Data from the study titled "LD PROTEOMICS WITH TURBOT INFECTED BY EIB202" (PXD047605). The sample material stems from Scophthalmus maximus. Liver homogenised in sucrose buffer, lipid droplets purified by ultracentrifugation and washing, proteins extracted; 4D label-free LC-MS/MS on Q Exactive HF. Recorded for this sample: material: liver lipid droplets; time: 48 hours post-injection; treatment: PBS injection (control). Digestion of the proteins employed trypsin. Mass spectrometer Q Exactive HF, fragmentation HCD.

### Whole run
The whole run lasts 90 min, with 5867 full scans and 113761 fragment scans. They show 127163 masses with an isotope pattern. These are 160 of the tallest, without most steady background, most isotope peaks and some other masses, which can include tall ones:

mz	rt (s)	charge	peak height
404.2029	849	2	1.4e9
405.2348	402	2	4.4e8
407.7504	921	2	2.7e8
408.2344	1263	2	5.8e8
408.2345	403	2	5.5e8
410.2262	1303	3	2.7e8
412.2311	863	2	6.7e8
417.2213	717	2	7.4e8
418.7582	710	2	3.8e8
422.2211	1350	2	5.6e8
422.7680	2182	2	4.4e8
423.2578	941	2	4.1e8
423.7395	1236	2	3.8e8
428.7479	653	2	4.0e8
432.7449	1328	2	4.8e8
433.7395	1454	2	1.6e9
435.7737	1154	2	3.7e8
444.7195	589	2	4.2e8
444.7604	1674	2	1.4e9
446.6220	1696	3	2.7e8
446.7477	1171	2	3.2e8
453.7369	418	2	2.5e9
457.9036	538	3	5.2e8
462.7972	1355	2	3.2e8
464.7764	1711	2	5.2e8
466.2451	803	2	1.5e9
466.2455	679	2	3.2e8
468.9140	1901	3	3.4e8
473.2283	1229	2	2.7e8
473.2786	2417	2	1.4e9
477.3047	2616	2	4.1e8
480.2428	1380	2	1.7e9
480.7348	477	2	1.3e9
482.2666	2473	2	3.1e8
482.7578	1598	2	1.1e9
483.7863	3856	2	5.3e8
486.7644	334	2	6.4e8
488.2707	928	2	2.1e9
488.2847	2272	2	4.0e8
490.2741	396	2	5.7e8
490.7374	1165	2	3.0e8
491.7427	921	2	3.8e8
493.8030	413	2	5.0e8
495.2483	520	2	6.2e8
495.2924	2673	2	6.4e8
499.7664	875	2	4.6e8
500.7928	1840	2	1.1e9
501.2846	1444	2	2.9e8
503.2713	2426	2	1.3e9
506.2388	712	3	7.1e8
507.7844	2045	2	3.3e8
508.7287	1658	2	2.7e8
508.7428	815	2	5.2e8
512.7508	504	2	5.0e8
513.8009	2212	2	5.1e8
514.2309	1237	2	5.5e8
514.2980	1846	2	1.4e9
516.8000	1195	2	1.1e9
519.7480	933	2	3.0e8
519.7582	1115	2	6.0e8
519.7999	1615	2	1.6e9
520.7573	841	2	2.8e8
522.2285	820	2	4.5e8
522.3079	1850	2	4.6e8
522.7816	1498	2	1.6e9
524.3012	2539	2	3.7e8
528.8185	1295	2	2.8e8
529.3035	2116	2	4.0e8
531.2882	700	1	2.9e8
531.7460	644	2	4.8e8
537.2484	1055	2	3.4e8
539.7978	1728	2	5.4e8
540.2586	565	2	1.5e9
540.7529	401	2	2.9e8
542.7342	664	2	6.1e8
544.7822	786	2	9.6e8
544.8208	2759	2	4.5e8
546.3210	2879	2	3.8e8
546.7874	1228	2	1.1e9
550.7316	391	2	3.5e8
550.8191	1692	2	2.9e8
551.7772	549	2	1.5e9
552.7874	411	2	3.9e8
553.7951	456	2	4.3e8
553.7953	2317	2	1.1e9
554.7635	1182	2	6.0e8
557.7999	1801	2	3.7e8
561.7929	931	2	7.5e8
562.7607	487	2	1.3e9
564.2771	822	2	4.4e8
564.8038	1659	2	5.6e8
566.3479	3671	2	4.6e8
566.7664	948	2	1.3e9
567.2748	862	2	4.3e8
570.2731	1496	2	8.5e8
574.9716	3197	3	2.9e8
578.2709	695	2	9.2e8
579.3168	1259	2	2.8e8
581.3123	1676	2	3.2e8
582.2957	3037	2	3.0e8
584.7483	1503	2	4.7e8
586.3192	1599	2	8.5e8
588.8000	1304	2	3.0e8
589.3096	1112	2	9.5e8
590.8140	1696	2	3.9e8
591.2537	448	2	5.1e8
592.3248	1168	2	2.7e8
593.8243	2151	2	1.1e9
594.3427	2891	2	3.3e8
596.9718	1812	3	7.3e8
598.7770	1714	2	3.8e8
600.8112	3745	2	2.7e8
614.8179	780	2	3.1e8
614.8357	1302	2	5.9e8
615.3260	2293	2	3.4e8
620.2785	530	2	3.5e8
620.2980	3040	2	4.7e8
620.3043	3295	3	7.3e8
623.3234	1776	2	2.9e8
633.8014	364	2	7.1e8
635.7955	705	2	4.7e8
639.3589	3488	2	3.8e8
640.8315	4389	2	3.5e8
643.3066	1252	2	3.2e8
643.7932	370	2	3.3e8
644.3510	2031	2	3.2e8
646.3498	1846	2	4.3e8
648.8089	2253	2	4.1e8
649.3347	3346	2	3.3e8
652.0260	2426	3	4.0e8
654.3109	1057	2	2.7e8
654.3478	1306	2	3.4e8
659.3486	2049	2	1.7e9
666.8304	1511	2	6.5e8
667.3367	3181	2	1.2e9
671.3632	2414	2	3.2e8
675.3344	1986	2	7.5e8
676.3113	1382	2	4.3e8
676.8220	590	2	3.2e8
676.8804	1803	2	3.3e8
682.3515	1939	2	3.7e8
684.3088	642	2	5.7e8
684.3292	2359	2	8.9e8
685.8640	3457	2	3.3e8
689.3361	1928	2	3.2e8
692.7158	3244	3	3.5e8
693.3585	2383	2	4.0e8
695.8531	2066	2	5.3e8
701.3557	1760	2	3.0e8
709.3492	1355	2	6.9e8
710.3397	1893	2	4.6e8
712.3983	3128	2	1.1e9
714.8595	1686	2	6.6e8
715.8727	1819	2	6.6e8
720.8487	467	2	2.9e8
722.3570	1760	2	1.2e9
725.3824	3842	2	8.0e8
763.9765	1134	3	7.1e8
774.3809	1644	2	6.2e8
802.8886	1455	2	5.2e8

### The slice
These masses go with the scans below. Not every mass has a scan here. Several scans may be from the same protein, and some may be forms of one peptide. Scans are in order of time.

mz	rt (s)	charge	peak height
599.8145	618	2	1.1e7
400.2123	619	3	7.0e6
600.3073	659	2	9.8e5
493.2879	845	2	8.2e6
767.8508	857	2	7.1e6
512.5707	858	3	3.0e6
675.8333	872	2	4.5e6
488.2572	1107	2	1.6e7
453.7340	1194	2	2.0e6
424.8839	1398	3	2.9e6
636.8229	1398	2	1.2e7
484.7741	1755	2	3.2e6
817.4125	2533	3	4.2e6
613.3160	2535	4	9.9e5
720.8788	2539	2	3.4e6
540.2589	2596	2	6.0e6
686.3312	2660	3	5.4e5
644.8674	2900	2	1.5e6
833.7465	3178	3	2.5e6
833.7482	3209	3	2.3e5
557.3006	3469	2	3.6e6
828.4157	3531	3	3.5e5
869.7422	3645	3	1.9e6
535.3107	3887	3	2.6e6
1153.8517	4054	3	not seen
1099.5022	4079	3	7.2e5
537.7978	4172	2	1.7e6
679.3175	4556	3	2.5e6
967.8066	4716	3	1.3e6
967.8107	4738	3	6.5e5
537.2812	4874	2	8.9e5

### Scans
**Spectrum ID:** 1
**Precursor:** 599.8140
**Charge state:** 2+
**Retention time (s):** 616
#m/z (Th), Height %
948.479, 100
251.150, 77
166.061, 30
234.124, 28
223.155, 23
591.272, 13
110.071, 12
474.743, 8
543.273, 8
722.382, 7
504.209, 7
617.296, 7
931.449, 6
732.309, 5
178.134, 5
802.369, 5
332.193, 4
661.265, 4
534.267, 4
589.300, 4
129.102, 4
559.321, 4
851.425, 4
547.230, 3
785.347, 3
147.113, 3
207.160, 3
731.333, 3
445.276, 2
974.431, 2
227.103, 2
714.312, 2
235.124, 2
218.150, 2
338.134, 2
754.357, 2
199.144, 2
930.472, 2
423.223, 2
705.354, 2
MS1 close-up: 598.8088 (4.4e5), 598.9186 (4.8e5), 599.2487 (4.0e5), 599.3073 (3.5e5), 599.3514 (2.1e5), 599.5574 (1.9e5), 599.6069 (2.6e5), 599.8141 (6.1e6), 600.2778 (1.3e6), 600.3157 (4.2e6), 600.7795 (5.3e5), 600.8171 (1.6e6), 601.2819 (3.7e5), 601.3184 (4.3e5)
Interpreted peaks: 147.113 -> y1, 218.150 -> y2, 332.193 -> y3, 445.276 -> y4, 559.321 -> y5, 722.382 -> y6, 851.425 -> y7, 948.479 -> y8, 474.743 -> y8^2, 543.273 -> y9^2, 251.150 -> b2, 754.357 -> b6, 129.102 -> y1-18, 705.354 -> y6-17, 930.472 -> y8-18, 931.449 -> y8-17, 534.267 -> y9-18^2, 223.155 -> a2, 227.103 -> internal PE, 504.209 -> internal PEYN, 617.296 -> internal PEYNI, 731.333 -> internal PEYNIN, 110.071 -> imm H
Peptide matches:
  LHPEYNINAK	secure

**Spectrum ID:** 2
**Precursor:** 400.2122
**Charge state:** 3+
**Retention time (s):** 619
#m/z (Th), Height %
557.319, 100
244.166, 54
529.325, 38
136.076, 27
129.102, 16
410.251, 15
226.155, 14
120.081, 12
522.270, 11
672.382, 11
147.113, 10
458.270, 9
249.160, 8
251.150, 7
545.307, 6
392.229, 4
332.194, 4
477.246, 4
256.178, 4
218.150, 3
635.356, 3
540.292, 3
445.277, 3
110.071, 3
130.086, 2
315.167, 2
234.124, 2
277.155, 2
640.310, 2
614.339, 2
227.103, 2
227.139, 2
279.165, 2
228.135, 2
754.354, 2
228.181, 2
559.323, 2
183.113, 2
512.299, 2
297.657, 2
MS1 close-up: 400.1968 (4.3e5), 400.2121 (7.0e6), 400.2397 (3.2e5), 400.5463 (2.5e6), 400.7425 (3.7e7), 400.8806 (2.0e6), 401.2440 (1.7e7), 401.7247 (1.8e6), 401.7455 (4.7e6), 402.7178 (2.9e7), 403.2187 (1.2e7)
Same neutral mass as scan 1, in a different charge state and at about the same time. Recurring here: that scan's b2, b6, y1, y2, y3, y4 and y5.
Interpreted peaks: 147.113 -> y1, 218.150 -> y2, 332.194 -> y3, 445.277 -> y4, 559.323 -> y5, 251.150 -> b2, 477.246 -> b4, 640.310 -> b5, 754.354 -> b6, 129.102 -> y1-18, 130.086 -> y1-17, 315.167 -> y3-17, 110.071 -> imm H, 136.076 -> imm Y
Peptide matches:
  LHPEYNINAK	secure

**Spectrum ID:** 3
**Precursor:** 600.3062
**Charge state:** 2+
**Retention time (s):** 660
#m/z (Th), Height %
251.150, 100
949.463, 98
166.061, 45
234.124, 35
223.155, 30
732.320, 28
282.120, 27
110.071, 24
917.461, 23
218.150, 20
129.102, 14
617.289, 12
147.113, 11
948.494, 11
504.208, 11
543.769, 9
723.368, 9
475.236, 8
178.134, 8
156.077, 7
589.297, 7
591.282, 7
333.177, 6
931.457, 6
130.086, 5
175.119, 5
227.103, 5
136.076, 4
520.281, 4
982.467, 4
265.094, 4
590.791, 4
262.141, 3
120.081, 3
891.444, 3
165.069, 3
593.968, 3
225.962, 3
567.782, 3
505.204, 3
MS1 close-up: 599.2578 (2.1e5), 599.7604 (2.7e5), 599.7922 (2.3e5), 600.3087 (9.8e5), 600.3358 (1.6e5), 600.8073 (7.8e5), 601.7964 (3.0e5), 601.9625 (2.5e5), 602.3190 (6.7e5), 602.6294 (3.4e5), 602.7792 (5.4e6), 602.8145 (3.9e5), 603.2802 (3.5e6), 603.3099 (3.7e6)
Relative to scan 2, the neutral mass is about 0.98 Da heavier. Shared peaks include that scan's b2, y1 and y2. Shifted by that mass: that scan's y3 to 333.177.
Interpreted peaks: 147.113 -> y1, 218.150 -> y2, 333.177 -> y3, 723.368 -> y6, 949.463 -> y8, 475.236 -> y8^2, 543.769 -> y9^2, 251.150 -> b2, 982.467 -> b8, 129.102 -> y1-18, 130.086 -> y1-17, 931.457 -> y8-18, 223.155 -> a2, 227.103 -> internal PE, 504.208 -> internal PEYN, 732.320 -> internal PEYNIN[Deamidated], 110.071 -> imm H, 136.076 -> imm Y
Peptide matches:
  LHPEYNIN[Deamidated]AK	secure

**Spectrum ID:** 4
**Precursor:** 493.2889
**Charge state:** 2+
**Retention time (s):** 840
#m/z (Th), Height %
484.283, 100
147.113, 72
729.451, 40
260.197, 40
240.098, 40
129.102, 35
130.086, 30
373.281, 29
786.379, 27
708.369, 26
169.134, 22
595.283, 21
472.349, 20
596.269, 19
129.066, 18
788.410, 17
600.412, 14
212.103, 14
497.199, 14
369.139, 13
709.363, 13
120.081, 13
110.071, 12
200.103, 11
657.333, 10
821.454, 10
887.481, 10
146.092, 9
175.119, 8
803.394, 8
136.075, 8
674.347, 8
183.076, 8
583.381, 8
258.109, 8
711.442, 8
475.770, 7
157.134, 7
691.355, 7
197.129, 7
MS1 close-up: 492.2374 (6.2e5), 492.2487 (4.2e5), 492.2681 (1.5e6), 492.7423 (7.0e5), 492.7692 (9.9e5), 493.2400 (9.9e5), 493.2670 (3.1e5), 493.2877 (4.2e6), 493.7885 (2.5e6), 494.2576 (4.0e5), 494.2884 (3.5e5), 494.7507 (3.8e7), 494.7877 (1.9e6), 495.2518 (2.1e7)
Interpreted peaks: 147.113 -> y1, 260.197 -> y2, 373.281 -> y3, 472.349 -> y4, 600.412 -> y5, 729.451 -> y6, 129.102 -> y1-18, 130.086 -> y1-17, 583.381 -> y5-17, 711.442 -> y6-18, 240.098 -> b2-17, 369.139 -> b3-17, 497.199 -> b4-17, 595.283 -> b5-18, 596.269 -> b5-17, 708.369 -> b6-18, 821.454 -> b7-18, 484.283 -> parent-18^2, 258.109 -> internal QE
Peptide matches:
  QQEQVLLK	secure

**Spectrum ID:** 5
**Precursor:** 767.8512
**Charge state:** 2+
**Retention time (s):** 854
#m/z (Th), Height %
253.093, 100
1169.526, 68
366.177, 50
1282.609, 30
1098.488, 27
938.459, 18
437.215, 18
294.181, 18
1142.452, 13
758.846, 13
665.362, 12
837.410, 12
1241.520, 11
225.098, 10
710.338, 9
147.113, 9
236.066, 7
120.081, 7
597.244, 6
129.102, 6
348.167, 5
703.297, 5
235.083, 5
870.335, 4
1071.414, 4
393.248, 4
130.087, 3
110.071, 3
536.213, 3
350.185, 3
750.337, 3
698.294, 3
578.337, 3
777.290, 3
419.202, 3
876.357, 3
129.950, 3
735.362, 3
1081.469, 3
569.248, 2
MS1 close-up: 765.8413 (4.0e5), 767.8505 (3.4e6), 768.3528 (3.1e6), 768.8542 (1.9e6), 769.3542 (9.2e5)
Interpreted peaks: 147.113 -> y1, 294.181 -> y2, 393.248 -> y3, 665.362 -> y7, 837.410 -> y9, 938.459 -> y10, 1098.488 -> y11, 1169.526 -> y12, 1282.609 -> y13, 710.338 -> y14^2, 253.093 -> b2, 366.177 -> b3, 437.215 -> b4, 597.244 -> b5, 698.294 -> b6, 870.335 -> b8, 1071.414 -> b11, 536.213 -> b11^2, 1142.452 -> b12, 1241.520 -> b13, 129.102 -> y1-18, 130.087 -> y1-17, 1081.469 -> y11-17, 235.083 -> b2-18, 348.167 -> b3-18, 225.098 -> a2, 569.248 -> a5, 758.846 -> parent-18^2, 110.071 -> imm H, 120.081 -> imm F
Peptide matches:
  DHIAC[Carbamidomethyl]TGDSGGAVFK	secure

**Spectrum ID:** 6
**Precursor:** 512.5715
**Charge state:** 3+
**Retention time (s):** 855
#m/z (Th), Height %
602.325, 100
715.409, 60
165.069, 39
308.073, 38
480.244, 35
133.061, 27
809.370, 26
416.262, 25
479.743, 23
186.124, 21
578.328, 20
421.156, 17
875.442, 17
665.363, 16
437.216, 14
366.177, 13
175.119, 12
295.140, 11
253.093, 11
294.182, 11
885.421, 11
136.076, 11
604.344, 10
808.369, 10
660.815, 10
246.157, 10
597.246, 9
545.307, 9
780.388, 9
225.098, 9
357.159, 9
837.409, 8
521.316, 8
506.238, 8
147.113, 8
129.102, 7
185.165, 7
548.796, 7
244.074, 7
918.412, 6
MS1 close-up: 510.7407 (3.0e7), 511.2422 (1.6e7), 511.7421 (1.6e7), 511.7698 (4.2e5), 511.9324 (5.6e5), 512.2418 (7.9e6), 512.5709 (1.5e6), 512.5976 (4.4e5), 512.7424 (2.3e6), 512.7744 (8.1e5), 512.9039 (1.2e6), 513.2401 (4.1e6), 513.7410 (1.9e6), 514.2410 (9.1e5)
Interpreted peaks: 147.113 -> y1, 294.182 -> y2, 521.316 -> y5, 578.328 -> y6, 665.363 -> y7, 780.388 -> y8, 837.409 -> y9, 253.093 -> b2, 366.177 -> b3, 437.216 -> b4, 597.246 -> b5, 129.102 -> y1-18, 225.098 -> a2, 506.238 -> parent-18^3
Peptide matches:
  DHIAC[Carbamidomethyl]TGDSGGAVFK isolated at M+1	secure

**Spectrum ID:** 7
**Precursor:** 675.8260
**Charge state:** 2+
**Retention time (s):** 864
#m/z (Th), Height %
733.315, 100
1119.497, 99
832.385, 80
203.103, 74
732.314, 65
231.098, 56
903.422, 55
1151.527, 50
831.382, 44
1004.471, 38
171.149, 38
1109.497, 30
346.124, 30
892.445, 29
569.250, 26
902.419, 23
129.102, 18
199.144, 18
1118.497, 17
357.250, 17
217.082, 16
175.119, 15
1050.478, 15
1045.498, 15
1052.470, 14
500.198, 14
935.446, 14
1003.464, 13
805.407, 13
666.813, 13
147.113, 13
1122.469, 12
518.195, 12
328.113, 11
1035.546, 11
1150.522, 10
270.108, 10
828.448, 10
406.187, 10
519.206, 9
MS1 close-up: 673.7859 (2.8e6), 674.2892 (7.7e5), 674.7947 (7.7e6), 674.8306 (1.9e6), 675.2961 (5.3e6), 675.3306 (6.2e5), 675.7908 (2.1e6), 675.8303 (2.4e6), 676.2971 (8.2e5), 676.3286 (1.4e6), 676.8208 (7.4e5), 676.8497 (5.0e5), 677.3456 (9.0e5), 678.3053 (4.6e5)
Interpreted peaks: 147.113 -> y1, 357.250 -> y3, 805.407 -> y7, 892.445 -> y8, 1052.470 -> y9, 1109.497 -> y10, 129.102 -> y1-18, 828.448 -> y8-64, 1045.498 -> y10-64, 666.813 -> parent-18^2
Peptide matches:
  AGLGC[Carbamidomethyl]STEAM[Oxidation]PIK	probable
Probably mixed in: TEDTAVYYC[Carbamidomethyl]AR (2+), giving 175.119 -> y1, 231.098 -> b2, 346.124 -> b3, 406.187 -> y3, 569.250 -> y4, 732.314 -> y5, 831.382 -> y6, 902.419 -> y7, 1003.464 -> y8, 1118.497 -> y9

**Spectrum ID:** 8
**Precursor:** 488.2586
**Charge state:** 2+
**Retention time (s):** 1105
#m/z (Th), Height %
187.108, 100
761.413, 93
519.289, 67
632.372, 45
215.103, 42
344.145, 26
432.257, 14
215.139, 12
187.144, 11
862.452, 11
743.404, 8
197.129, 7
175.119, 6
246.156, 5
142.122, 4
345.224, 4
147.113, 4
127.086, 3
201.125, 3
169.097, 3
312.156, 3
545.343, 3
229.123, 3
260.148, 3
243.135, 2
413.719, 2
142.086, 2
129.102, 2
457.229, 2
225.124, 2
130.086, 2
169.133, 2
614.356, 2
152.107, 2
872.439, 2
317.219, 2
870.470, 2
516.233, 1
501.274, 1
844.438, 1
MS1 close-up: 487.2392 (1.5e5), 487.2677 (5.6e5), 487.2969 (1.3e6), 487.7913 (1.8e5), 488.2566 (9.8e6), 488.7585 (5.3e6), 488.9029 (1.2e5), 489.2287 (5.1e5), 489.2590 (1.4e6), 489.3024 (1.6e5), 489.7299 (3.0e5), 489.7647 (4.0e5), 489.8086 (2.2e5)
Interpreted peaks: 175.119 -> y1, 246.156 -> y2, 345.224 -> y3, 432.257 -> y4, 519.289 -> y5, 260.148 -> y5^2, 632.372 -> y6, 761.413 -> y7, 215.103 -> b2, 344.145 -> b3, 457.229 -> b4, 501.274 -> y5-18, 614.356 -> y6-18, 743.404 -> y7-18, 187.108 -> a2, 201.125 -> internal IS, 215.139 -> internal EI-28, 225.124 -> internal EI-18, 243.135 -> internal EI
Peptide matches:
  DVEISSVAR	secure

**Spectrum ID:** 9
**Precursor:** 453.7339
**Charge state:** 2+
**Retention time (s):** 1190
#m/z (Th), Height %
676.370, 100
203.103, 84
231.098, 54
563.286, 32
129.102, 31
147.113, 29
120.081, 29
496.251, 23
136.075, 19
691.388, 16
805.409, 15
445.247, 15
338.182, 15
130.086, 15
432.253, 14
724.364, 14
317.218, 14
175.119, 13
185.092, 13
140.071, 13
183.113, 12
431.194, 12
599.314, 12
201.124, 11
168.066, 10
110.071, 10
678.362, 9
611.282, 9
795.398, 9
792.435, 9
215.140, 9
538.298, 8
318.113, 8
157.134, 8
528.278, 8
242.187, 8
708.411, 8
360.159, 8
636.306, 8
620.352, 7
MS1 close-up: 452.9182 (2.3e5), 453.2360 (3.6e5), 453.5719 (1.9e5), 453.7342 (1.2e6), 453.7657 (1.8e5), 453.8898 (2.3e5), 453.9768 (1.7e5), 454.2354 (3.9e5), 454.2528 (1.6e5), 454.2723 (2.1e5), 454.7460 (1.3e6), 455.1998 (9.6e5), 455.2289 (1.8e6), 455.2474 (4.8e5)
Interpreted peaks: 147.113 -> y1, 317.218 -> y3, 563.286 -> y5, 676.370 -> y6, 805.409 -> y7, 231.098 -> b2, 129.102 -> y1-18, 130.086 -> y1-17, 203.103 -> a2, 318.113 -> internal MDA, 360.159 -> internal LMD, 431.194 -> internal LMDA
Peptide matches:
  TELMDAVK	secure

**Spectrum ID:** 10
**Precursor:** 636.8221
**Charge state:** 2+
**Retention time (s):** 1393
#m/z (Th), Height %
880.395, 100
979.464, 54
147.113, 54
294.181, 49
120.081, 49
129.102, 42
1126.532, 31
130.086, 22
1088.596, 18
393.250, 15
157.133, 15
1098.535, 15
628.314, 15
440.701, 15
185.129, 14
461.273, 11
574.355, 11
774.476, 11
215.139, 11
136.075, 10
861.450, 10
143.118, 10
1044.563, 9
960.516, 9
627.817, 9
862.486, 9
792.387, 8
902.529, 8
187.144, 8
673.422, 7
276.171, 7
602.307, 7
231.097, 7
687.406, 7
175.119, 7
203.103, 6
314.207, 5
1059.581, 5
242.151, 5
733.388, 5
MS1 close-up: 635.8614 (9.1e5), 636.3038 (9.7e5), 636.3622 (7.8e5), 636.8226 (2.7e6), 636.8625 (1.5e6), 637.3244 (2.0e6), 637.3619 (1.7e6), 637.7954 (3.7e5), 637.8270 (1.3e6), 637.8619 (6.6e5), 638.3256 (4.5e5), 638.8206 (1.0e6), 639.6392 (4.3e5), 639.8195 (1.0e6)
Interpreted peaks: 147.113 -> y1, 294.181 -> y2, 393.250 -> y3, 602.307 -> b6, 880.395 -> b8, 440.701 -> b8^2, 979.464 -> b9, 1126.532 -> b10, 129.102 -> y1-18, 130.086 -> y1-17, 276.171 -> y2-18, 1098.535 -> y10-18, 627.817 -> parent-18^2, 628.314 -> parent-17^2, 120.081 -> imm F, 136.075 -> imm Y
Peptide matches:
  RPGYGAYDVFK	probable
Probably mixed in: LAGEQTVLSVQK (2+), giving 185.129 -> b2, 242.151 -> b3, 461.273 -> y4, 574.355 -> y5, 673.422 -> y6, 774.476 -> y7, 902.529 -> y8, 1088.596 -> y10

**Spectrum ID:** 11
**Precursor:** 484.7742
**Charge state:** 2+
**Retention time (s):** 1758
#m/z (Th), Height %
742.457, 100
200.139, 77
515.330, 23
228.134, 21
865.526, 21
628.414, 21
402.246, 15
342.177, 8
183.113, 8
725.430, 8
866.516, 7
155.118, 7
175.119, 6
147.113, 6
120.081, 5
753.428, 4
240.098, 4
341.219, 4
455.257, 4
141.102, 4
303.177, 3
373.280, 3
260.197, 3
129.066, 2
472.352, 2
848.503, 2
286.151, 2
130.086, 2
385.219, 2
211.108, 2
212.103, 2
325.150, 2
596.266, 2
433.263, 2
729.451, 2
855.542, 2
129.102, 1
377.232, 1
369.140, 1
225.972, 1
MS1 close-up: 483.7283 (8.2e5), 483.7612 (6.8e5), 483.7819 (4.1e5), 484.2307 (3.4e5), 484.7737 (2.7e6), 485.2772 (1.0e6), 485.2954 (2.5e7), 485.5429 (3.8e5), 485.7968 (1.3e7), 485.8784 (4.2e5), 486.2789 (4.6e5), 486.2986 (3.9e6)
Compared with scan 4, the neutral mass is about 17.03 Da lighter. The peaks in common include scan 4's y1, y2, y3, y4 and y6.
Interpreted peaks: 147.113 -> y1, 260.197 -> y2, 373.280 -> y3, 472.352 -> y4, 729.451 -> y6, 240.098 -> b2, 369.140 -> b3, 596.266 -> b5, 129.102 -> y1-18, 130.086 -> y1-17, 212.103 -> a2
Peptide matches:
  [Gln->pyro-Glu]-QQEQVLLK	probable
Probably mixed in: NINLIVQR (2+), giving 175.119 -> y1, 228.134 -> b2, 303.177 -> y2, 342.177 -> b3, 402.246 -> y3, 455.257 -> b4, 515.330 -> y4, 628.414 -> y5, 742.457 -> y6, 855.542 -> y7

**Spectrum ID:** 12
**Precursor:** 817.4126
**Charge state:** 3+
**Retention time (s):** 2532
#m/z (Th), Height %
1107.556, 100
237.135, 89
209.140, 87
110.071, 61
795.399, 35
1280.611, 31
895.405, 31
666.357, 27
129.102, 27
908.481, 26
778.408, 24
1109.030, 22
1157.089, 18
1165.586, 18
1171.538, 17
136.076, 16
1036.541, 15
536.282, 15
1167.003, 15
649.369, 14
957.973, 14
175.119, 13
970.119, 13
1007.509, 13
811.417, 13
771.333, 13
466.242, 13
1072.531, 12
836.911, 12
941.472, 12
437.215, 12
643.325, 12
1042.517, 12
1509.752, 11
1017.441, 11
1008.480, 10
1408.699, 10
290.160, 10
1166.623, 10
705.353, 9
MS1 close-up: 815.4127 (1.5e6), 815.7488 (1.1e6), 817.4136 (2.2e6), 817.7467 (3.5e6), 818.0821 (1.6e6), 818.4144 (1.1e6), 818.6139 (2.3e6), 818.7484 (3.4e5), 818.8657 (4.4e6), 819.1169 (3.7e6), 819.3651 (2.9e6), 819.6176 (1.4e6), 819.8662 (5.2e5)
Interpreted peaks: 175.119 -> y1, 466.242 -> y3, 666.357 -> y5, 795.399 -> y6, 908.481 -> y7, 1036.541 -> y8, 1165.586 -> y9, 1280.611 -> y10, 1408.699 -> y11, 1509.752 -> y12, 836.911 -> y13^2, 957.973 -> y15^2, 1007.509 -> y16^2, 1107.556 -> y18^2, 1157.089 -> y19^2, 237.135 -> b2, 437.215 -> b4, 536.282 -> b5, 649.369 -> b6, 778.408 -> b7, 941.472 -> b8, 1042.517 -> b9, 643.325 -> b11^2, 290.160 -> b3-18, 209.140 -> a2, 110.071 -> imm H, 136.076 -> imm Y
Peptide matches:
  HVAEVLEYTKDEQLESLYQR	secure

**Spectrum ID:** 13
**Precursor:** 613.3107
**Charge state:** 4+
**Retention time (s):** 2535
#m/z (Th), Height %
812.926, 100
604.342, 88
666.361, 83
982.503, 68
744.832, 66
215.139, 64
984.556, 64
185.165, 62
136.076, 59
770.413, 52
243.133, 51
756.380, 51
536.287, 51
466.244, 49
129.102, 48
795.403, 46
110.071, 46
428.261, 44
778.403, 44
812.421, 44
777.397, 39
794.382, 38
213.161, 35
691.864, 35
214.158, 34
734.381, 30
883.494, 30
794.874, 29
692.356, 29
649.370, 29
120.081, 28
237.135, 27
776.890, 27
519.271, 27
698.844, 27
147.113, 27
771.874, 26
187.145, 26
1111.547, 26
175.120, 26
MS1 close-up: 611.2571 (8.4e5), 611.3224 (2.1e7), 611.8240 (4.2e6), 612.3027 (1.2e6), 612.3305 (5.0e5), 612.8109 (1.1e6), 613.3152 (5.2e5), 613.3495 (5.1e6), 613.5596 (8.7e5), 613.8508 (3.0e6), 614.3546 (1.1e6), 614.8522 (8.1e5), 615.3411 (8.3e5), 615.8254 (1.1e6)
The same neutral mass as scan 12, at another charge and at about the same time. The peaks in common include that scan's b2, b5, b6, b7, y1, y3, y5 and y6.
Interpreted peaks: 175.120 -> y1, 466.244 -> y3, 666.361 -> y5, 795.403 -> y6, 237.135 -> b2, 536.287 -> b5, 649.370 -> b6, 778.403 -> b7, 771.874 -> b13^2, 777.397 -> y6-18, 698.844 -> b12-18^2, 110.071 -> imm H, 136.076 -> imm Y
Peptide matches:
  HVAEVLEYTKDEQLESLYQR	probable

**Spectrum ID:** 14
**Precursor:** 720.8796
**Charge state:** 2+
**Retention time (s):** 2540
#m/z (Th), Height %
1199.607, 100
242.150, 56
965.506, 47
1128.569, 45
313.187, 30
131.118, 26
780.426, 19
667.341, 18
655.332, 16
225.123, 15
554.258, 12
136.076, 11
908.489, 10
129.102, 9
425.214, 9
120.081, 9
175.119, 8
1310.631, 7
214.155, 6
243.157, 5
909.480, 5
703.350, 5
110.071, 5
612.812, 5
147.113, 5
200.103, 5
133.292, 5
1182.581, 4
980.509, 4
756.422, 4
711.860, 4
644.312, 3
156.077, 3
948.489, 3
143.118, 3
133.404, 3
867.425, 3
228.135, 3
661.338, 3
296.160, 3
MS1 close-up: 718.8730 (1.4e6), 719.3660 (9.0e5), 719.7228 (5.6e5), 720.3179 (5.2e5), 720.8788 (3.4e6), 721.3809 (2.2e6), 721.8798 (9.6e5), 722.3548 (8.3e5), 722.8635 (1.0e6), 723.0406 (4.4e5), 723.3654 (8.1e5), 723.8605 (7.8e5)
Interpreted peaks: 175.119 -> y1, 425.214 -> y3, 554.258 -> y4, 667.341 -> y5, 780.426 -> y6, 908.489 -> y7, 965.506 -> y8, 1128.569 -> y9, 1199.607 -> y10, 242.150 -> b2, 313.187 -> b3, 1182.581 -> y10-17, 1310.631 -> y11-17, 655.332 -> y11-18^2, 225.123 -> b2-17, 296.160 -> b3-17, 214.155 -> a2, 200.103 -> internal QA, 136.076 -> imm Y
Peptide matches:
  IQAYGQLLESYR	secure

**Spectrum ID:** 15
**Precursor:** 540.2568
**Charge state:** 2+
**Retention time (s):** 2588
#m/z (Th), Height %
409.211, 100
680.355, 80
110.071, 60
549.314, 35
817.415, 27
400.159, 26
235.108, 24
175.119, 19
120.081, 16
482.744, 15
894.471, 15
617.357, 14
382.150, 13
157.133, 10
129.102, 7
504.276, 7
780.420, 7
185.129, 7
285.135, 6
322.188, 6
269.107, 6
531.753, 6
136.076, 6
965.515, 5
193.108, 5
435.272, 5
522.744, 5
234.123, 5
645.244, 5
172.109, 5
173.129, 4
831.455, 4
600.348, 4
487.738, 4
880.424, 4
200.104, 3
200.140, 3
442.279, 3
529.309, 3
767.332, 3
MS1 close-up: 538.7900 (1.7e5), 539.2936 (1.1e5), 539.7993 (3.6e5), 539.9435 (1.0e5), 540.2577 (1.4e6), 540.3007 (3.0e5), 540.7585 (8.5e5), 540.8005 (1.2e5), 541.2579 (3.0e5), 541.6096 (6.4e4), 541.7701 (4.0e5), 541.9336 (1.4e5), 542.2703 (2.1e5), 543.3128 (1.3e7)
Interpreted peaks: 175.119 -> y1, 322.188 -> y2, 435.272 -> y3, 549.314 -> y4, 680.355 -> y5, 817.415 -> y6, 409.211 -> y6^2, 482.744 -> y7^2, 400.159 -> b3, 645.244 -> b5, 382.150 -> b3-18, 235.108 -> a2, 269.107 -> internal HM, 285.135 -> internal FH, 110.071 -> imm H, 120.081 -> imm F
Peptide matches:
  DFHMNLFR	secure
Probably mixed in: LANYLETVR (2+), giving 185.129 -> b2, 504.276 -> y4, 617.357 -> y5, 780.420 -> y6, 894.471 -> y7

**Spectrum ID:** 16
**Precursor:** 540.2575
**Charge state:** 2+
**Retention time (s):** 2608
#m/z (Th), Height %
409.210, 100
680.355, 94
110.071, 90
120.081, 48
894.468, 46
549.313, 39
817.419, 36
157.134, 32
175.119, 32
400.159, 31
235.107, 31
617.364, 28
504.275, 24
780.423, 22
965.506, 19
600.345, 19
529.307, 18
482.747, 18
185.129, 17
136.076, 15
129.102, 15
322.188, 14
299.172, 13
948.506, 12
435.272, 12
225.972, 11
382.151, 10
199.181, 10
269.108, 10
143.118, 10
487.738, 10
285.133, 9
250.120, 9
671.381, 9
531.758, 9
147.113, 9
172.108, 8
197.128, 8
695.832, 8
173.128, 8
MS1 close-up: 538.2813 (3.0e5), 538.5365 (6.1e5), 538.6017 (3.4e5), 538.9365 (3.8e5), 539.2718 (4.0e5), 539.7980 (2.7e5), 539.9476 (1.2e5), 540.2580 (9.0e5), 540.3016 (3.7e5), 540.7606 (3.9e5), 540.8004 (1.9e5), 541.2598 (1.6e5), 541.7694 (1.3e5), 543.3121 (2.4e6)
The same precursor as scan 15 and at about the same time. Shared peaks include scan 15's y1, y2, y3, y4, y5, y6, y6^2 and y7^2.
Interpreted peaks: 175.119 -> y1, 322.188 -> y2, 435.272 -> y3, 549.313 -> y4, 680.355 -> y5, 817.419 -> y6, 409.210 -> y6^2, 482.747 -> y7^2, 400.159 -> b3, 382.151 -> b3-18, 235.107 -> a2, 269.108 -> internal HM, 285.133 -> internal FH, 110.071 -> imm H, 120.081 -> imm F
Peptide matches:
  DFHMNLFR	secure
Probably mixed in: LANYLETVR (2+), giving 185.129 -> b2, 299.172 -> b3, 504.275 -> y4, 617.364 -> y5, 780.423 -> y6, 894.468 -> y7, 965.506 -> y8

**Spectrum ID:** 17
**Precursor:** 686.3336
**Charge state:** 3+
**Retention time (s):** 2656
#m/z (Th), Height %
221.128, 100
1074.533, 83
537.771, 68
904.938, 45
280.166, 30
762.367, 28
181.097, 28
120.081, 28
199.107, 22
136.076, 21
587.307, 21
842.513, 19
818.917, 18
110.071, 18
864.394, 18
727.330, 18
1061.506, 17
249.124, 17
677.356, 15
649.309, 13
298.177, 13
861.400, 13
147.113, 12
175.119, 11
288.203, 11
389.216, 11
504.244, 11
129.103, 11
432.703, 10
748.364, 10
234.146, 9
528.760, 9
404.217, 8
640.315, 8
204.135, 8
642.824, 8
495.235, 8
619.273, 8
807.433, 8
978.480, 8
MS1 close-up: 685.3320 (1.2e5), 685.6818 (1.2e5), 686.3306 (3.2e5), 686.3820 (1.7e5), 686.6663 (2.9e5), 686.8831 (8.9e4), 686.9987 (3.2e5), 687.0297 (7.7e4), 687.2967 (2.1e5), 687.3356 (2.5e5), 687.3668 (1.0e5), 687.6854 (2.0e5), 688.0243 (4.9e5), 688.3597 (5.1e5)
Interpreted peaks: 147.113 -> y1, 204.135 -> y2, 389.216 -> y4, 504.244 -> y5, 619.273 -> y6, 861.400 -> y8, 1061.506 -> y10, 762.367 -> y14^2, 818.917 -> y15^2, 904.938 -> y17^2, 978.480 -> y18^2, 249.124 -> b2, 129.103 -> y1-18, 640.315 -> y12-18^2, 221.128 -> a2, 110.071 -> imm H, 120.081 -> imm F
Peptide matches:
  TFGDLPEHVTVEIDDGQGK	secure

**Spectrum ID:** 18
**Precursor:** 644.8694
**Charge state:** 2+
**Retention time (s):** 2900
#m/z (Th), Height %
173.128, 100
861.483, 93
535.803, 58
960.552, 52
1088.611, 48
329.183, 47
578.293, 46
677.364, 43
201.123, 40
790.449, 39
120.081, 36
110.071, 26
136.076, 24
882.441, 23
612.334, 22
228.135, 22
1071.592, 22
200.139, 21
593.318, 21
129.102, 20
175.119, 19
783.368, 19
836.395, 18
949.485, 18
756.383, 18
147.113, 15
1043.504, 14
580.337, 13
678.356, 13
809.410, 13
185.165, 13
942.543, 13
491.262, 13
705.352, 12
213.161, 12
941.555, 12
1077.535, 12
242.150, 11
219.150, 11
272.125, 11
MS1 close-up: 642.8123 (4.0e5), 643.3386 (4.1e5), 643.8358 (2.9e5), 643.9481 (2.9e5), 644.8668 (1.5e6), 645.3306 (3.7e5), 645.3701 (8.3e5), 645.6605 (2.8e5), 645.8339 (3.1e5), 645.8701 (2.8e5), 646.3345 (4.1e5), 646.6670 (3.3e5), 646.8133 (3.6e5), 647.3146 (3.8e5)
Interpreted peaks: 147.113 -> y1, 491.262 -> y4, 578.293 -> y5, 677.364 -> y6, 790.449 -> y7, 861.483 -> y8, 960.552 -> y9, 1088.611 -> y10, 201.123 -> b2, 329.183 -> b3, 129.102 -> y1-18, 942.543 -> y9-18, 1071.592 -> y10-17, 535.803 -> y10-18^2, 173.128 -> a2, 185.165 -> internal LV-28, 200.139 -> internal VQ-28, 213.161 -> internal LV, 228.135 -> internal VQ
Peptide matches:
  TVQVALVSWGTK	secure

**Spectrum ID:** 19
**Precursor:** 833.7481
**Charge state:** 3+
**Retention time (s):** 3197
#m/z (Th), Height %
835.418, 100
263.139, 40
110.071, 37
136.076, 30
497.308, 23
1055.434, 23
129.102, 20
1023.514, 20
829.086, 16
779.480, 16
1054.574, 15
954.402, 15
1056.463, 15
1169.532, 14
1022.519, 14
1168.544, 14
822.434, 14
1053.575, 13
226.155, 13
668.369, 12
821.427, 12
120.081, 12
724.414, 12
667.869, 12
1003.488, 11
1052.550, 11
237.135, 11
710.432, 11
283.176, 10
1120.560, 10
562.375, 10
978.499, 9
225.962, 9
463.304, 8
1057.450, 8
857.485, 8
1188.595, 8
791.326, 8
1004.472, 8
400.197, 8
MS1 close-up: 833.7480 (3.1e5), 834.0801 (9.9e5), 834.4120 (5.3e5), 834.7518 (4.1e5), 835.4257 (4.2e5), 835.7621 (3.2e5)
Interpreted peaks: 1022.519 -> y10, 237.135 -> b2, 463.304 -> b4, 562.375 -> b5, 1053.575 -> b10, 129.102 -> y1-18, 1003.488 -> b19-18^2, 1168.544 -> b22-17^2, 110.071 -> imm H, 120.081 -> imm F, 136.076 -> imm Y, 1054.574 -> b10 M+1
Peptide matches:
  HVIIVFTDGAYNM[Oxidation]GGSPTFTVEK	probable

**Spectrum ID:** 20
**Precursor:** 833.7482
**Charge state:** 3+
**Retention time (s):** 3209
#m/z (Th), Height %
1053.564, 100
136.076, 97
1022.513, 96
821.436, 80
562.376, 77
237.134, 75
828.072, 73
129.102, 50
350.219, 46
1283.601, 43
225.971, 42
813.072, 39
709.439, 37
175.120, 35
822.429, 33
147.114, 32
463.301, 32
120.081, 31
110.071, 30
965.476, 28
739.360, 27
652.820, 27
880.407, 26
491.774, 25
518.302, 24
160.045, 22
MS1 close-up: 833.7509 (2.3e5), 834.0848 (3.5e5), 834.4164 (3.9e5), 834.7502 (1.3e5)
Same precursor as scan 19 and at about the same time. The peaks in common include scan 19's b2, b4, b5, b10 and y10.
Interpreted peaks: 147.114 -> y1, 821.436 -> y7, 965.476 -> y9, 1022.513 -> y10, 1283.601 -> y12, 237.134 -> b2, 350.219 -> b3, 463.301 -> b4, 562.376 -> b5, 709.439 -> b6, 491.774 -> b9^2, 1053.564 -> b10, 739.360 -> b13^2, 129.102 -> y1-18, 828.072 -> parent-17^3, 110.071 -> imm H, 120.081 -> imm F, 136.076 -> imm Y
Peptide matches:
  HVIIVFTDGAYNM[Oxidation]GGSPTFTVEK	secure

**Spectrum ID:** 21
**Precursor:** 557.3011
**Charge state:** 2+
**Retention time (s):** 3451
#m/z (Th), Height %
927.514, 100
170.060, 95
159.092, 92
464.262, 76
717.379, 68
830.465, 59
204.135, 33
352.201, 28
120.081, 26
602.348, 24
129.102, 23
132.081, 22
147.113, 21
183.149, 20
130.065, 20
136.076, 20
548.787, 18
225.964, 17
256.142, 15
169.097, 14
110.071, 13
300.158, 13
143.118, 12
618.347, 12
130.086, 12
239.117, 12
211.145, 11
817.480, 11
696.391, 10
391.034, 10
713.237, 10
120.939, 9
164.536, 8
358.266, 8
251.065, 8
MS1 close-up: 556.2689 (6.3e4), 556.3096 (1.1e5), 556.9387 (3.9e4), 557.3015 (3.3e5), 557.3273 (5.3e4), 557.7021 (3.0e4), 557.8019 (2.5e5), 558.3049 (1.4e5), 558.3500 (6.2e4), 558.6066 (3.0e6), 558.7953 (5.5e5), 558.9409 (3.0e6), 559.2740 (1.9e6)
Interpreted peaks: 147.113 -> y1, 204.135 -> y2, 602.348 -> y6, 717.379 -> y7, 830.465 -> y8, 927.514 -> y9, 464.262 -> y9^2, 129.102 -> y1-18, 130.086 -> y1-17, 256.142 -> a2, 548.787 -> parent-17^2, 183.149 -> internal PL-28, 211.145 -> internal PL, 159.092 -> imm W
Peptide matches:
  WPLDGDLLGK	secure

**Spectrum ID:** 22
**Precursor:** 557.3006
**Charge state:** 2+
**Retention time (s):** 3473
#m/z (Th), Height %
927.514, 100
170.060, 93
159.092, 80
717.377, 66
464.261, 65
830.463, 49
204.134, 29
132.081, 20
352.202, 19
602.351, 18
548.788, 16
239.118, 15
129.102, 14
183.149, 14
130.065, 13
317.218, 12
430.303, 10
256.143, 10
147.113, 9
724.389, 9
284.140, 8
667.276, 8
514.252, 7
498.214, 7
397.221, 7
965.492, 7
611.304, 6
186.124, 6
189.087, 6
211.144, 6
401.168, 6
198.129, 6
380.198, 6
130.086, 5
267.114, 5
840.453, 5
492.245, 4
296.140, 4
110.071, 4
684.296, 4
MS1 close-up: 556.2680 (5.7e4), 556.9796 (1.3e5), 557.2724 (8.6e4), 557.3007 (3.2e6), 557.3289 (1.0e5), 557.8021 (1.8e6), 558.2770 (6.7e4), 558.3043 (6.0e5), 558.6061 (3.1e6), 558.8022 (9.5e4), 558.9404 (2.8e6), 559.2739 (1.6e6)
The same precursor as scan 21 and at about the same time. Shared peaks include that scan's y1, y2, y6, y7, y8, y9 and y9^2.
Interpreted peaks: 147.113 -> y1, 204.134 -> y2, 317.218 -> y3, 430.303 -> y4, 602.351 -> y6, 717.377 -> y7, 830.463 -> y8, 927.514 -> y9, 464.261 -> y9^2, 284.140 -> b2, 397.221 -> b3, 684.296 -> b6, 129.102 -> y1-18, 130.086 -> y1-17, 186.124 -> y2-18, 256.143 -> a2, 548.788 -> parent-17^2, 183.149 -> internal PL-28, 211.144 -> internal PL, 401.168 -> internal LDGD, 611.304 -> internal PLDGDL, 159.092 -> imm W
Peptide matches:
  WPLDGDLLGK	secure

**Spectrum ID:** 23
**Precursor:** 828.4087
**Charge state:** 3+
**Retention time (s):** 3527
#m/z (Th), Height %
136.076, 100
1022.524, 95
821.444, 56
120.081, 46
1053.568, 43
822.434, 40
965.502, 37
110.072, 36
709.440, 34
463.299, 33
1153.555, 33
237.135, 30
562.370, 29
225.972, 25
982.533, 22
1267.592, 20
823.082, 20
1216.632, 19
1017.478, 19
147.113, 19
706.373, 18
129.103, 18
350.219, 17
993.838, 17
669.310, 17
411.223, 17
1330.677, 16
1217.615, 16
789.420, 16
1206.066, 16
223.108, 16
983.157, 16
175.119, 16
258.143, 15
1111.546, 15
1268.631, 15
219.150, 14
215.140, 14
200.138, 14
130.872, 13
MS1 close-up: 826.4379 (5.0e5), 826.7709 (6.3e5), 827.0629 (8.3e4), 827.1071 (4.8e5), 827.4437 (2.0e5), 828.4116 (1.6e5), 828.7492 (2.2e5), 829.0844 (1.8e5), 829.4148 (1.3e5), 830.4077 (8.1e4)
Relative to scan 19, this peptide measures about 16.02 Da lighter. Recurring here: scan 19's b2, b4, b5, b10 and y10.
Interpreted peaks: 147.113 -> y1, 821.444 -> y7, 411.223 -> y7^2, 965.502 -> y9, 1022.524 -> y10, 1153.555 -> y11, 1267.592 -> y12, 237.135 -> b2, 350.219 -> b3, 463.299 -> b4, 562.370 -> b5, 709.440 -> b6, 982.533 -> b9, 1053.568 -> b10, 1216.632 -> b11, 1330.677 -> b12, 129.103 -> y1-18, 258.143 -> y2-18, 706.373 -> y6-18, 110.072 -> imm H, 120.081 -> imm F, 136.076 -> imm Y
Peptide matches:
  HVIIVFTDGAYNMGGSPTFTVEK	probable

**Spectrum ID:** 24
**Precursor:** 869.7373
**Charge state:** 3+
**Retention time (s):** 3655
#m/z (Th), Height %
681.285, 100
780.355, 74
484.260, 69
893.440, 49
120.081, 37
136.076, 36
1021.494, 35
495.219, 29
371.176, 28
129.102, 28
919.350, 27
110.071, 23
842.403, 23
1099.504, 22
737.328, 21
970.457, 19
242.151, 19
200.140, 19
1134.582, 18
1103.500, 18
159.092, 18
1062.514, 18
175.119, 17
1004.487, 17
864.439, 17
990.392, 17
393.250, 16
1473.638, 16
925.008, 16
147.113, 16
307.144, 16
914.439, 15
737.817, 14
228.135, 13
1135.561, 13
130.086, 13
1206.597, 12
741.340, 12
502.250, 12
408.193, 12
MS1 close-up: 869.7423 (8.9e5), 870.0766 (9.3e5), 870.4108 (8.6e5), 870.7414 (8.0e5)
Interpreted peaks: 147.113 -> y1, 307.144 -> y2, 408.193 -> y3, 495.219 -> y4, 681.285 -> y6, 780.355 -> y7, 893.440 -> y8, 1021.494 -> y9, 1134.582 -> y10, 371.176 -> b3, 484.260 -> b4, 741.340 -> b6, 842.403 -> b7, 970.457 -> b8, 1099.504 -> b9, 1473.638 -> b13, 129.102 -> y1-18, 130.086 -> y1-17, 1004.487 -> y9-17, 502.250 -> y9-18^2, 242.151 -> internal LQ
Peptide matches:
  PIC[Carbamidomethyl]IPC[Carbamidomethyl]TQETSDALQLVGESTC[Carbamidomethyl]K	secure

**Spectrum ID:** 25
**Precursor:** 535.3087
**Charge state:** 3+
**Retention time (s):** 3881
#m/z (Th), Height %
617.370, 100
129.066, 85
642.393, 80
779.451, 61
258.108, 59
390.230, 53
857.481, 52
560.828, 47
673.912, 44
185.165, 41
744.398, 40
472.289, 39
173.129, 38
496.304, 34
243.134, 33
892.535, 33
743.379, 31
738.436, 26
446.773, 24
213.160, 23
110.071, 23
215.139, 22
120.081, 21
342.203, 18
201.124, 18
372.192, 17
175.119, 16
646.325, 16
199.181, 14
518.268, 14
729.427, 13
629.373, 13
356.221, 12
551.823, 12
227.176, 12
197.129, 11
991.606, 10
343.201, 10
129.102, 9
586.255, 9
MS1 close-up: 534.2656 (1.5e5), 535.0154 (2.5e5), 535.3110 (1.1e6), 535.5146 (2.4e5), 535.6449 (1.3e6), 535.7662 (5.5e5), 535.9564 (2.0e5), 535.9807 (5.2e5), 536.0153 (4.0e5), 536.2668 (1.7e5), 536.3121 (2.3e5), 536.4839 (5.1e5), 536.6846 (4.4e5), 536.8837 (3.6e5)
Interpreted peaks: 175.119 -> y1, 472.289 -> y4, 642.393 -> y6, 779.451 -> y7, 390.230 -> y7^2, 892.535 -> y8, 446.773 -> y8^2, 991.606 -> y9, 496.304 -> y9^2, 560.828 -> y10^2, 617.370 -> y11^2, 673.912 -> y12^2, 738.436 -> y13^2, 129.066 -> b2, 258.108 -> b3, 551.823 -> y10-18^2, 729.427 -> y13-18^2, 173.129 -> internal TV-28, 185.165 -> internal VL-28, 199.181 -> internal IL-28, 201.124 -> internal TV, 213.160 -> internal VL, 215.139 -> internal EI-28, 227.176 -> internal IL, 243.134 -> internal EI, 342.203 -> internal LEV, 356.221 -> internal EIL, 110.071 -> imm H
Peptide matches:
  GAEILEVLHGLPTVR	secure

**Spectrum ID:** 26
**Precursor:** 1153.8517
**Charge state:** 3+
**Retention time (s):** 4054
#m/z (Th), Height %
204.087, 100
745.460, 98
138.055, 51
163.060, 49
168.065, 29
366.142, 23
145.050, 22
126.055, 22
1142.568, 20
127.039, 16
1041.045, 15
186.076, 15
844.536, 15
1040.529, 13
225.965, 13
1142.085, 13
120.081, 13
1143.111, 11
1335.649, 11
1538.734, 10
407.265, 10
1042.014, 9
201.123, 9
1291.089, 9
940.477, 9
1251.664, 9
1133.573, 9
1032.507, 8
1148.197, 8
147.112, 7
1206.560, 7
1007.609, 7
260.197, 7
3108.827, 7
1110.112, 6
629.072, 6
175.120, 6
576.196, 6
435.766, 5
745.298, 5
Interpreted peaks: 147.112 -> y1, 260.197 -> y2, 407.265 -> y3, 745.460 -> y6, 844.536 -> y7, 1251.664 -> y10, 940.477 -> y16^2, 201.123 -> b2, 138.055 -> HexNAc fragment oxonium, 168.065 -> HexNAc-2H2O oxonium, 186.076 -> HexNAc-H2O oxonium, 204.087 -> HexNAc oxonium, 366.142 -> HexHexNAc oxonium, 1040.529 -> Y0^2, 1142.085 -> Y1^2, 120.081 -> imm F
Peptide matches:
  SILGN[Glycan:HexNAc2Hex6]DTQDEYVPLQFLK isolated at M+1	probable

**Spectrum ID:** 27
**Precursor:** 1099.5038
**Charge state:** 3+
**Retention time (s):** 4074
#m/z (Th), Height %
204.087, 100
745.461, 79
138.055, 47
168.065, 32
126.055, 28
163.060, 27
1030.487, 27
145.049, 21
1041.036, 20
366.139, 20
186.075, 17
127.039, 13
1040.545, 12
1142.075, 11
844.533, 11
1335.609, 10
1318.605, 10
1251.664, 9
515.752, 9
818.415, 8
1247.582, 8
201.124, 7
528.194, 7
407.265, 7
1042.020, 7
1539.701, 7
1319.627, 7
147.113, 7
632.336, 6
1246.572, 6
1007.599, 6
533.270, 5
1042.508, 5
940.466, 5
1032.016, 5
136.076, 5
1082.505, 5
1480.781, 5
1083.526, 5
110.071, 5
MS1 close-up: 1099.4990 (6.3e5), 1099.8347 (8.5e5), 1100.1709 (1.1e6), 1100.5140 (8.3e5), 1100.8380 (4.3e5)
Interpreted peaks: 147.113 -> y1, 407.265 -> y3, 745.461 -> y6, 844.533 -> y7, 1007.599 -> y8, 1251.664 -> y10, 1480.781 -> y12, 940.466 -> y16^2, 201.124 -> b2, 1335.609 -> b12, 1318.605 -> b12-17, 138.055 -> HexNAc fragment oxonium, 168.065 -> HexNAc-2H2O oxonium, 186.075 -> HexNAc-H2O oxonium, 204.087 -> HexNAc oxonium, 366.139 -> HexHexNAc oxonium, 528.194 -> Hex2HexNAc oxonium, 1040.545 -> Y0^2, 1142.075 -> Y1^2, 136.076 -> imm Y
Peptide matches:
  SILGN[Glycan:HexNAc2Hex5]DTQDEYVPLQFLK	probable

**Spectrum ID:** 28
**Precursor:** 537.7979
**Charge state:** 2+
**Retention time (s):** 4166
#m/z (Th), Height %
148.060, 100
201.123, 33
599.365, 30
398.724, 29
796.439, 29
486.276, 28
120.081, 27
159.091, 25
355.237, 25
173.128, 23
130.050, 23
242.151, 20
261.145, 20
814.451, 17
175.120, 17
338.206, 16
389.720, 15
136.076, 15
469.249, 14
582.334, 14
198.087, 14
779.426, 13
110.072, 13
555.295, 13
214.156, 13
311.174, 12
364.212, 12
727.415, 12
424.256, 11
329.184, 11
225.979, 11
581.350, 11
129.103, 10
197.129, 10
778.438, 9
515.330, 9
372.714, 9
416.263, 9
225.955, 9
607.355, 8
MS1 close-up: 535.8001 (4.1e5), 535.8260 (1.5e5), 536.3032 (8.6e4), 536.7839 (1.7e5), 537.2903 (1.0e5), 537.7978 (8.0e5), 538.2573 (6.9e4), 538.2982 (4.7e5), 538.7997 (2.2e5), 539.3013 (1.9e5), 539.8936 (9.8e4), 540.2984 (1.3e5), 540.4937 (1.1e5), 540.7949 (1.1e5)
Interpreted peaks: 148.060 -> y1, 261.145 -> y2, 242.151 -> b2, 355.237 -> b3, 486.276 -> b4, 599.365 -> b5, 727.415 -> b6, 814.451 -> b7, 130.050 -> y1-18, 338.206 -> b3-17, 469.249 -> b4-17, 581.350 -> b5-18, 582.334 -> b5-17, 796.439 -> b7-18, 214.156 -> a2, 173.128 -> internal SL-28, 201.123 -> internal SL, 311.174 -> internal LQS-18, 329.184 -> internal LQS
Peptide matches:
  QLLMLQSLE	secure

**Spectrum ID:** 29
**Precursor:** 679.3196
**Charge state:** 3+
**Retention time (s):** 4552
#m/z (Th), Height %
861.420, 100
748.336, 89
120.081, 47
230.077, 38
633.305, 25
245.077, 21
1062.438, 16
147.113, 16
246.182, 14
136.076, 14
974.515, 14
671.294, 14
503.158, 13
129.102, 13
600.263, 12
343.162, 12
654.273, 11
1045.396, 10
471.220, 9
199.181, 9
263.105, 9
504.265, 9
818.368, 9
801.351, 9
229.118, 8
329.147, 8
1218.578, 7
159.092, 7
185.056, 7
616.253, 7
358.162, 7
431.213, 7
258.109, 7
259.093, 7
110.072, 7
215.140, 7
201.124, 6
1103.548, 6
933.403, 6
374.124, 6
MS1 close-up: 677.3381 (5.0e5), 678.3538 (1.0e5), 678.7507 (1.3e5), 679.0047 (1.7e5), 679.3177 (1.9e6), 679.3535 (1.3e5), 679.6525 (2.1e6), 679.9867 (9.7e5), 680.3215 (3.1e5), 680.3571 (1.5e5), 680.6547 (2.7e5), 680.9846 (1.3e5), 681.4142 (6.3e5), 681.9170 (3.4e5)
Interpreted peaks: 147.113 -> y1, 246.182 -> y2, 504.265 -> y4, 633.305 -> y5, 748.336 -> y6, 861.420 -> y7, 431.213 -> y7^2, 1103.548 -> y9, 1218.578 -> y10, 230.077 -> b2, 343.162 -> b3, 471.220 -> b4, 600.263 -> b5, 671.294 -> b6, 818.368 -> b7, 933.403 -> b8, 1062.438 -> b9, 129.102 -> y1-18, 654.273 -> b6-17, 201.124 -> internal ID-28, 229.118 -> internal ID, 245.077 -> internal DE, 258.109 -> internal QE, 259.093 -> internal EE, 263.105 -> internal FD, 329.147 -> internal QEA, 358.162 -> internal DEI, 120.081 -> imm F
Peptide matches:
  DNLQEAFDEIIDEEEVK	secure

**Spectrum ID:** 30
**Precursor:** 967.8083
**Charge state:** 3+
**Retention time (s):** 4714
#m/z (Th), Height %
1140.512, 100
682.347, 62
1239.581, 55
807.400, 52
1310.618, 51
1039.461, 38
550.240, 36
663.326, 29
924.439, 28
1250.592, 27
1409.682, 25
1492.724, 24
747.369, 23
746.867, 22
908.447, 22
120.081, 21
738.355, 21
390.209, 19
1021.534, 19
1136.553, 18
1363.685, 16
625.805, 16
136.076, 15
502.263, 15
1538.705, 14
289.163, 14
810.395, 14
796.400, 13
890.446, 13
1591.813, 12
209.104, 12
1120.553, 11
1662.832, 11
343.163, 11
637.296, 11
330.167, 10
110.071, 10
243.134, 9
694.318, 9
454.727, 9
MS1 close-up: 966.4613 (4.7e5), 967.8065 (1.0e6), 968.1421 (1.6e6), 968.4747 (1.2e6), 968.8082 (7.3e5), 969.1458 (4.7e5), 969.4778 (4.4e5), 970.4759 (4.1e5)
Interpreted peaks: 289.163 -> y3, 390.209 -> y4, 550.240 -> y5, 663.326 -> y6, 810.395 -> y7, 924.439 -> y8, 1039.461 -> y9, 1140.512 -> y10, 1239.581 -> y11, 1310.618 -> y12, 1409.682 -> y13, 209.104 -> b2, 637.296 -> b6, 694.318 -> b7, 807.400 -> b8, 908.447 -> b9, 454.727 -> b9^2, 1021.534 -> b10, 1136.553 -> b11, 1250.592 -> b12, 625.805 -> b12^2, 1363.685 -> b13, 682.347 -> b13^2, 1492.724 -> b14, 746.867 -> b14^2, 1591.813 -> b15, 796.400 -> b15^2, 1662.832 -> b16, 890.446 -> b9-18, 502.263 -> b10-18^2, 738.355 -> b14-17^2, 243.134 -> internal LE, 330.167 -> internal TLD, 343.163 -> internal LDN, 110.071 -> imm H, 120.081 -> imm F, 747.369 -> b14^2 M+1
Peptide matches:
  HALEADGITLDNLEVAVTDNFLC[Carbamidomethyl]TGGR	secure

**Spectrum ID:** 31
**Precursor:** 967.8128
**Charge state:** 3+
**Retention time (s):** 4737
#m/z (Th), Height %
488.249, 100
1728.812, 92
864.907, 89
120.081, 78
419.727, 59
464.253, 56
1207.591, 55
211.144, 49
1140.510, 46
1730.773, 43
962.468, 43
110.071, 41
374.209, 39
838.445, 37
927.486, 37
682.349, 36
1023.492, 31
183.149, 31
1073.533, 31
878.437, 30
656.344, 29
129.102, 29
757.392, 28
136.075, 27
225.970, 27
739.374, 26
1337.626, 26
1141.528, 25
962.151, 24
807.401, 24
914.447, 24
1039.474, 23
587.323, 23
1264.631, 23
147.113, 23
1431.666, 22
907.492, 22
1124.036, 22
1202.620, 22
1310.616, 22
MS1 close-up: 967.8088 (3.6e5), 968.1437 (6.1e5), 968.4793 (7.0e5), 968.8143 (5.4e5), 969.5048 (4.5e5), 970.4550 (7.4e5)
The same precursor as scan 30 and at about the same time. Shared peaks include that scan's b8, b13^2, y9, y10 and y12.
Interpreted peaks: 1039.474 -> y9, 1140.510 -> y10, 1310.616 -> y12, 807.401 -> b8, 682.349 -> b13^2, 110.071 -> imm H, 120.081 -> imm F
Peptide matches:
  HALEADGITLDNLEVAVTDNFLC[Carbamidomethyl]TGGR	uncertain

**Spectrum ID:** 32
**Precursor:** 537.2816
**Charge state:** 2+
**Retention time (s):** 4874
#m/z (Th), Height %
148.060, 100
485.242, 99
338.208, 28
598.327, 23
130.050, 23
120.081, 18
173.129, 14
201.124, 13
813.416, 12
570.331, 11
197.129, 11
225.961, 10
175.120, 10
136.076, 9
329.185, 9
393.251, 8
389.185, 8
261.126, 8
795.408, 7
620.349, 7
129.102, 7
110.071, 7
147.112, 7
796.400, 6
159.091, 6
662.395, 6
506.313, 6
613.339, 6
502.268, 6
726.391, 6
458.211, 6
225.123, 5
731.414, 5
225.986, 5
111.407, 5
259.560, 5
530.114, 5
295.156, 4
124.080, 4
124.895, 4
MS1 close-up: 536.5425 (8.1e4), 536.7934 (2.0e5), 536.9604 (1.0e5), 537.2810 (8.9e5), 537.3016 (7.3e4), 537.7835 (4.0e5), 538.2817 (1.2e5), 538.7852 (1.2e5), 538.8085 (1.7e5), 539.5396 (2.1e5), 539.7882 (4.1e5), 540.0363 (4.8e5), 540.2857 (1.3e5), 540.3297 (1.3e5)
Compared with scan 28, the neutral mass is about 1.03 Da lighter. Recurring here: scan 28's y1. Moved by the same mass: that scan's b4 to 485.242, b5 to 598.327, b6 to 726.391, b7 to 813.416.
Interpreted peaks: 148.060 -> y1, 225.123 -> b2, 338.208 -> b3, 485.242 -> b4, 598.327 -> b5, 726.391 -> b6, 813.416 -> b7, 130.050 -> y1-18, 795.408 -> b7-18, 796.400 -> b7-17, 197.129 -> a2, 570.331 -> a5, 173.129 -> internal SL-28, 201.124 -> internal SL, 261.126 -> internal LM[Oxidation], 329.185 -> internal LQS, 389.185 -> internal M[Oxidation]LQ, 502.268 -> internal LM[Oxidation]LQ
Peptide matches:
  [Gln->pyro-Glu]-QLLM[Oxidation]LQSLE	secure

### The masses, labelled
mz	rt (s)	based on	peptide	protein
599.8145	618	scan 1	LHPEYNINAK	C3/C5 convertase (A0A8D3ADK6)
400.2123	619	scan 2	LHPEYNINAK	C3/C5 convertase (A0A8D3ADK6)
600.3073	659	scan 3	LHPEYNIN[Deamidated]AK	C3/C5 convertase (A0A8D3ADK6)
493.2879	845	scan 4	QQEQVLLK	C3/C5 convertase (A0A8D3ADK6)
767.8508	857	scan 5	DHIAC[Carbamidomethyl]TGDSGGAVFK	C3/C5 convertase (A0A8D3ADK6)
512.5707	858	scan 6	DHIAC[Carbamidomethyl]TGDSGGAVFK isolated at M+1	C3/C5 convertase (A0A8D3ADK6)
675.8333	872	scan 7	AGLGC[Carbamidomethyl]STEAM[Oxidation]PIK	Eukaryotic translation initiation factor 2 subunit 1 (A0A6A4RXH1)
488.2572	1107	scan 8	DVEISSVAR	C3/C5 convertase (A0A8D3ADK6)
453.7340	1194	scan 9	TELMDAVK	PSMD6
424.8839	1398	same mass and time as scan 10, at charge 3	RPGYGAYDVFK	Eukaryotic translation initiation factor 2 subunit 1 (A0A6A4RXH1)
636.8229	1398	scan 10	RPGYGAYDVFK	Eukaryotic translation initiation factor 2 subunit 1 (A0A6A4RXH1)
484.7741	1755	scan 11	[Gln->pyro-Glu]-QQEQVLLK	C3/C5 convertase (A0A8D3ADK6)
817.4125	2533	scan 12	HVAEVLEYTKDEQLESLYQR	Eukaryotic translation initiation factor 2 subunit 1 (A0A6A4RXH1)
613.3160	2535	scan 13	HVAEVLEYTKDEQLESLYQR	Eukaryotic translation initiation factor 2 subunit 1 (A0A6A4RXH1)
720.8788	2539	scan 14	IQAYGQLLESYR	PSMD6
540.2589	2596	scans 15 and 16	DFHMNLFR	C3/C5 convertase (A0A8D3ADK6)
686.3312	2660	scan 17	TFGDLPEHVTVEIDDGQGK	C3/C5 convertase (A0A8D3ADK6)
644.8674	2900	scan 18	TVQVALVSWGTK	C3/C5 convertase (A0A8D3ADK6)
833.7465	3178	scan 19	HVIIVFTDGAYNM[Oxidation]GGSPTFTVEK	C3/C5 convertase (A0A8D3ADK6)
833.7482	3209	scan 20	HVIIVFTDGAYNM[Oxidation]GGSPTFTVEK	C3/C5 convertase (A0A8D3ADK6)
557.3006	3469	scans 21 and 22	WPLDGDLLGK	PSMD6
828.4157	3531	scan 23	HVIIVFTDGAYNMGGSPTFTVEK	C3/C5 convertase (A0A8D3ADK6)
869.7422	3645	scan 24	PIC[Carbamidomethyl]IPC[Carbamidomethyl]TQETSDALQLVGESTC[Carbamidomethyl]K	C3/C5 convertase (A0A8D3ADK6)
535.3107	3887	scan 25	GAEILEVLHGLPTVR	PSMD6
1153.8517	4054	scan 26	SILGN[Glycan:HexNAc2Hex6]DTQDEYVPLQFLK isolated at M+1	C3/C5 convertase (A0A8D3ADK6)
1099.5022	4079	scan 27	SILGN[Glycan:HexNAc2Hex5]DTQDEYVPLQFLK	C3/C5 convertase (A0A8D3ADK6)
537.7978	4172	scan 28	QLLMLQSLE	AP-2 complex subunit sigma (A0A6A4SDU1)
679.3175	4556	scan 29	DNLQEAFDEIIDEEEVK	C3/C5 convertase (A0A8D3ADK6)
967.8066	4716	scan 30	HALEADGITLDNLEVAVTDNFLC[Carbamidomethyl]TGGR	C3/C5 convertase (A0A8D3ADK6)
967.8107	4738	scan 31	HALEADGITLDNLEVAVTDNFLC[Carbamidomethyl]TGGR (uncertain)	C3/C5 convertase (A0A8D3ADK6), if the peptide is right
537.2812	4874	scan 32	[Gln->pyro-Glu]-QLLM[Oxidation]LQSLE	AP-2 complex subunit sigma (A0A6A4SDU1)

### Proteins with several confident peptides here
- Scans 1, 2, 3, 4, 5, 6, 8, 11, 15, 16, 17, 18, 19, 20, 23, 24, 26, 27, 29 and 30: 12 peptides of C3/C5 convertase (LOC118301188, A0A8D3ADK6). These scans cover residues 380-402, 460-476, 531-549, 558-567, 588-627, 662-688, 693-707, 713-724, 741-748 and 755-772 of its 773 residues. Scan 31 may belong here too.
- Scans 7, 10, 12 and 13: 3 peptides of Eukaryotic translation initiation factor 2 subunit 1 (F2P81_024401, A0A6A4RXH1). These scans cover residues 150-169, 180-190 and 250-262 of its 351 residues.
- Scans 9, 14, 21, 22 and 25: 4 peptides of 26S proteasome non-ATPase regulatory subunit 6 (PSMD6, A0A8D3D297). These scans cover residues 60-67, 84-93, 264-278 and 322-333 of its 410 residues.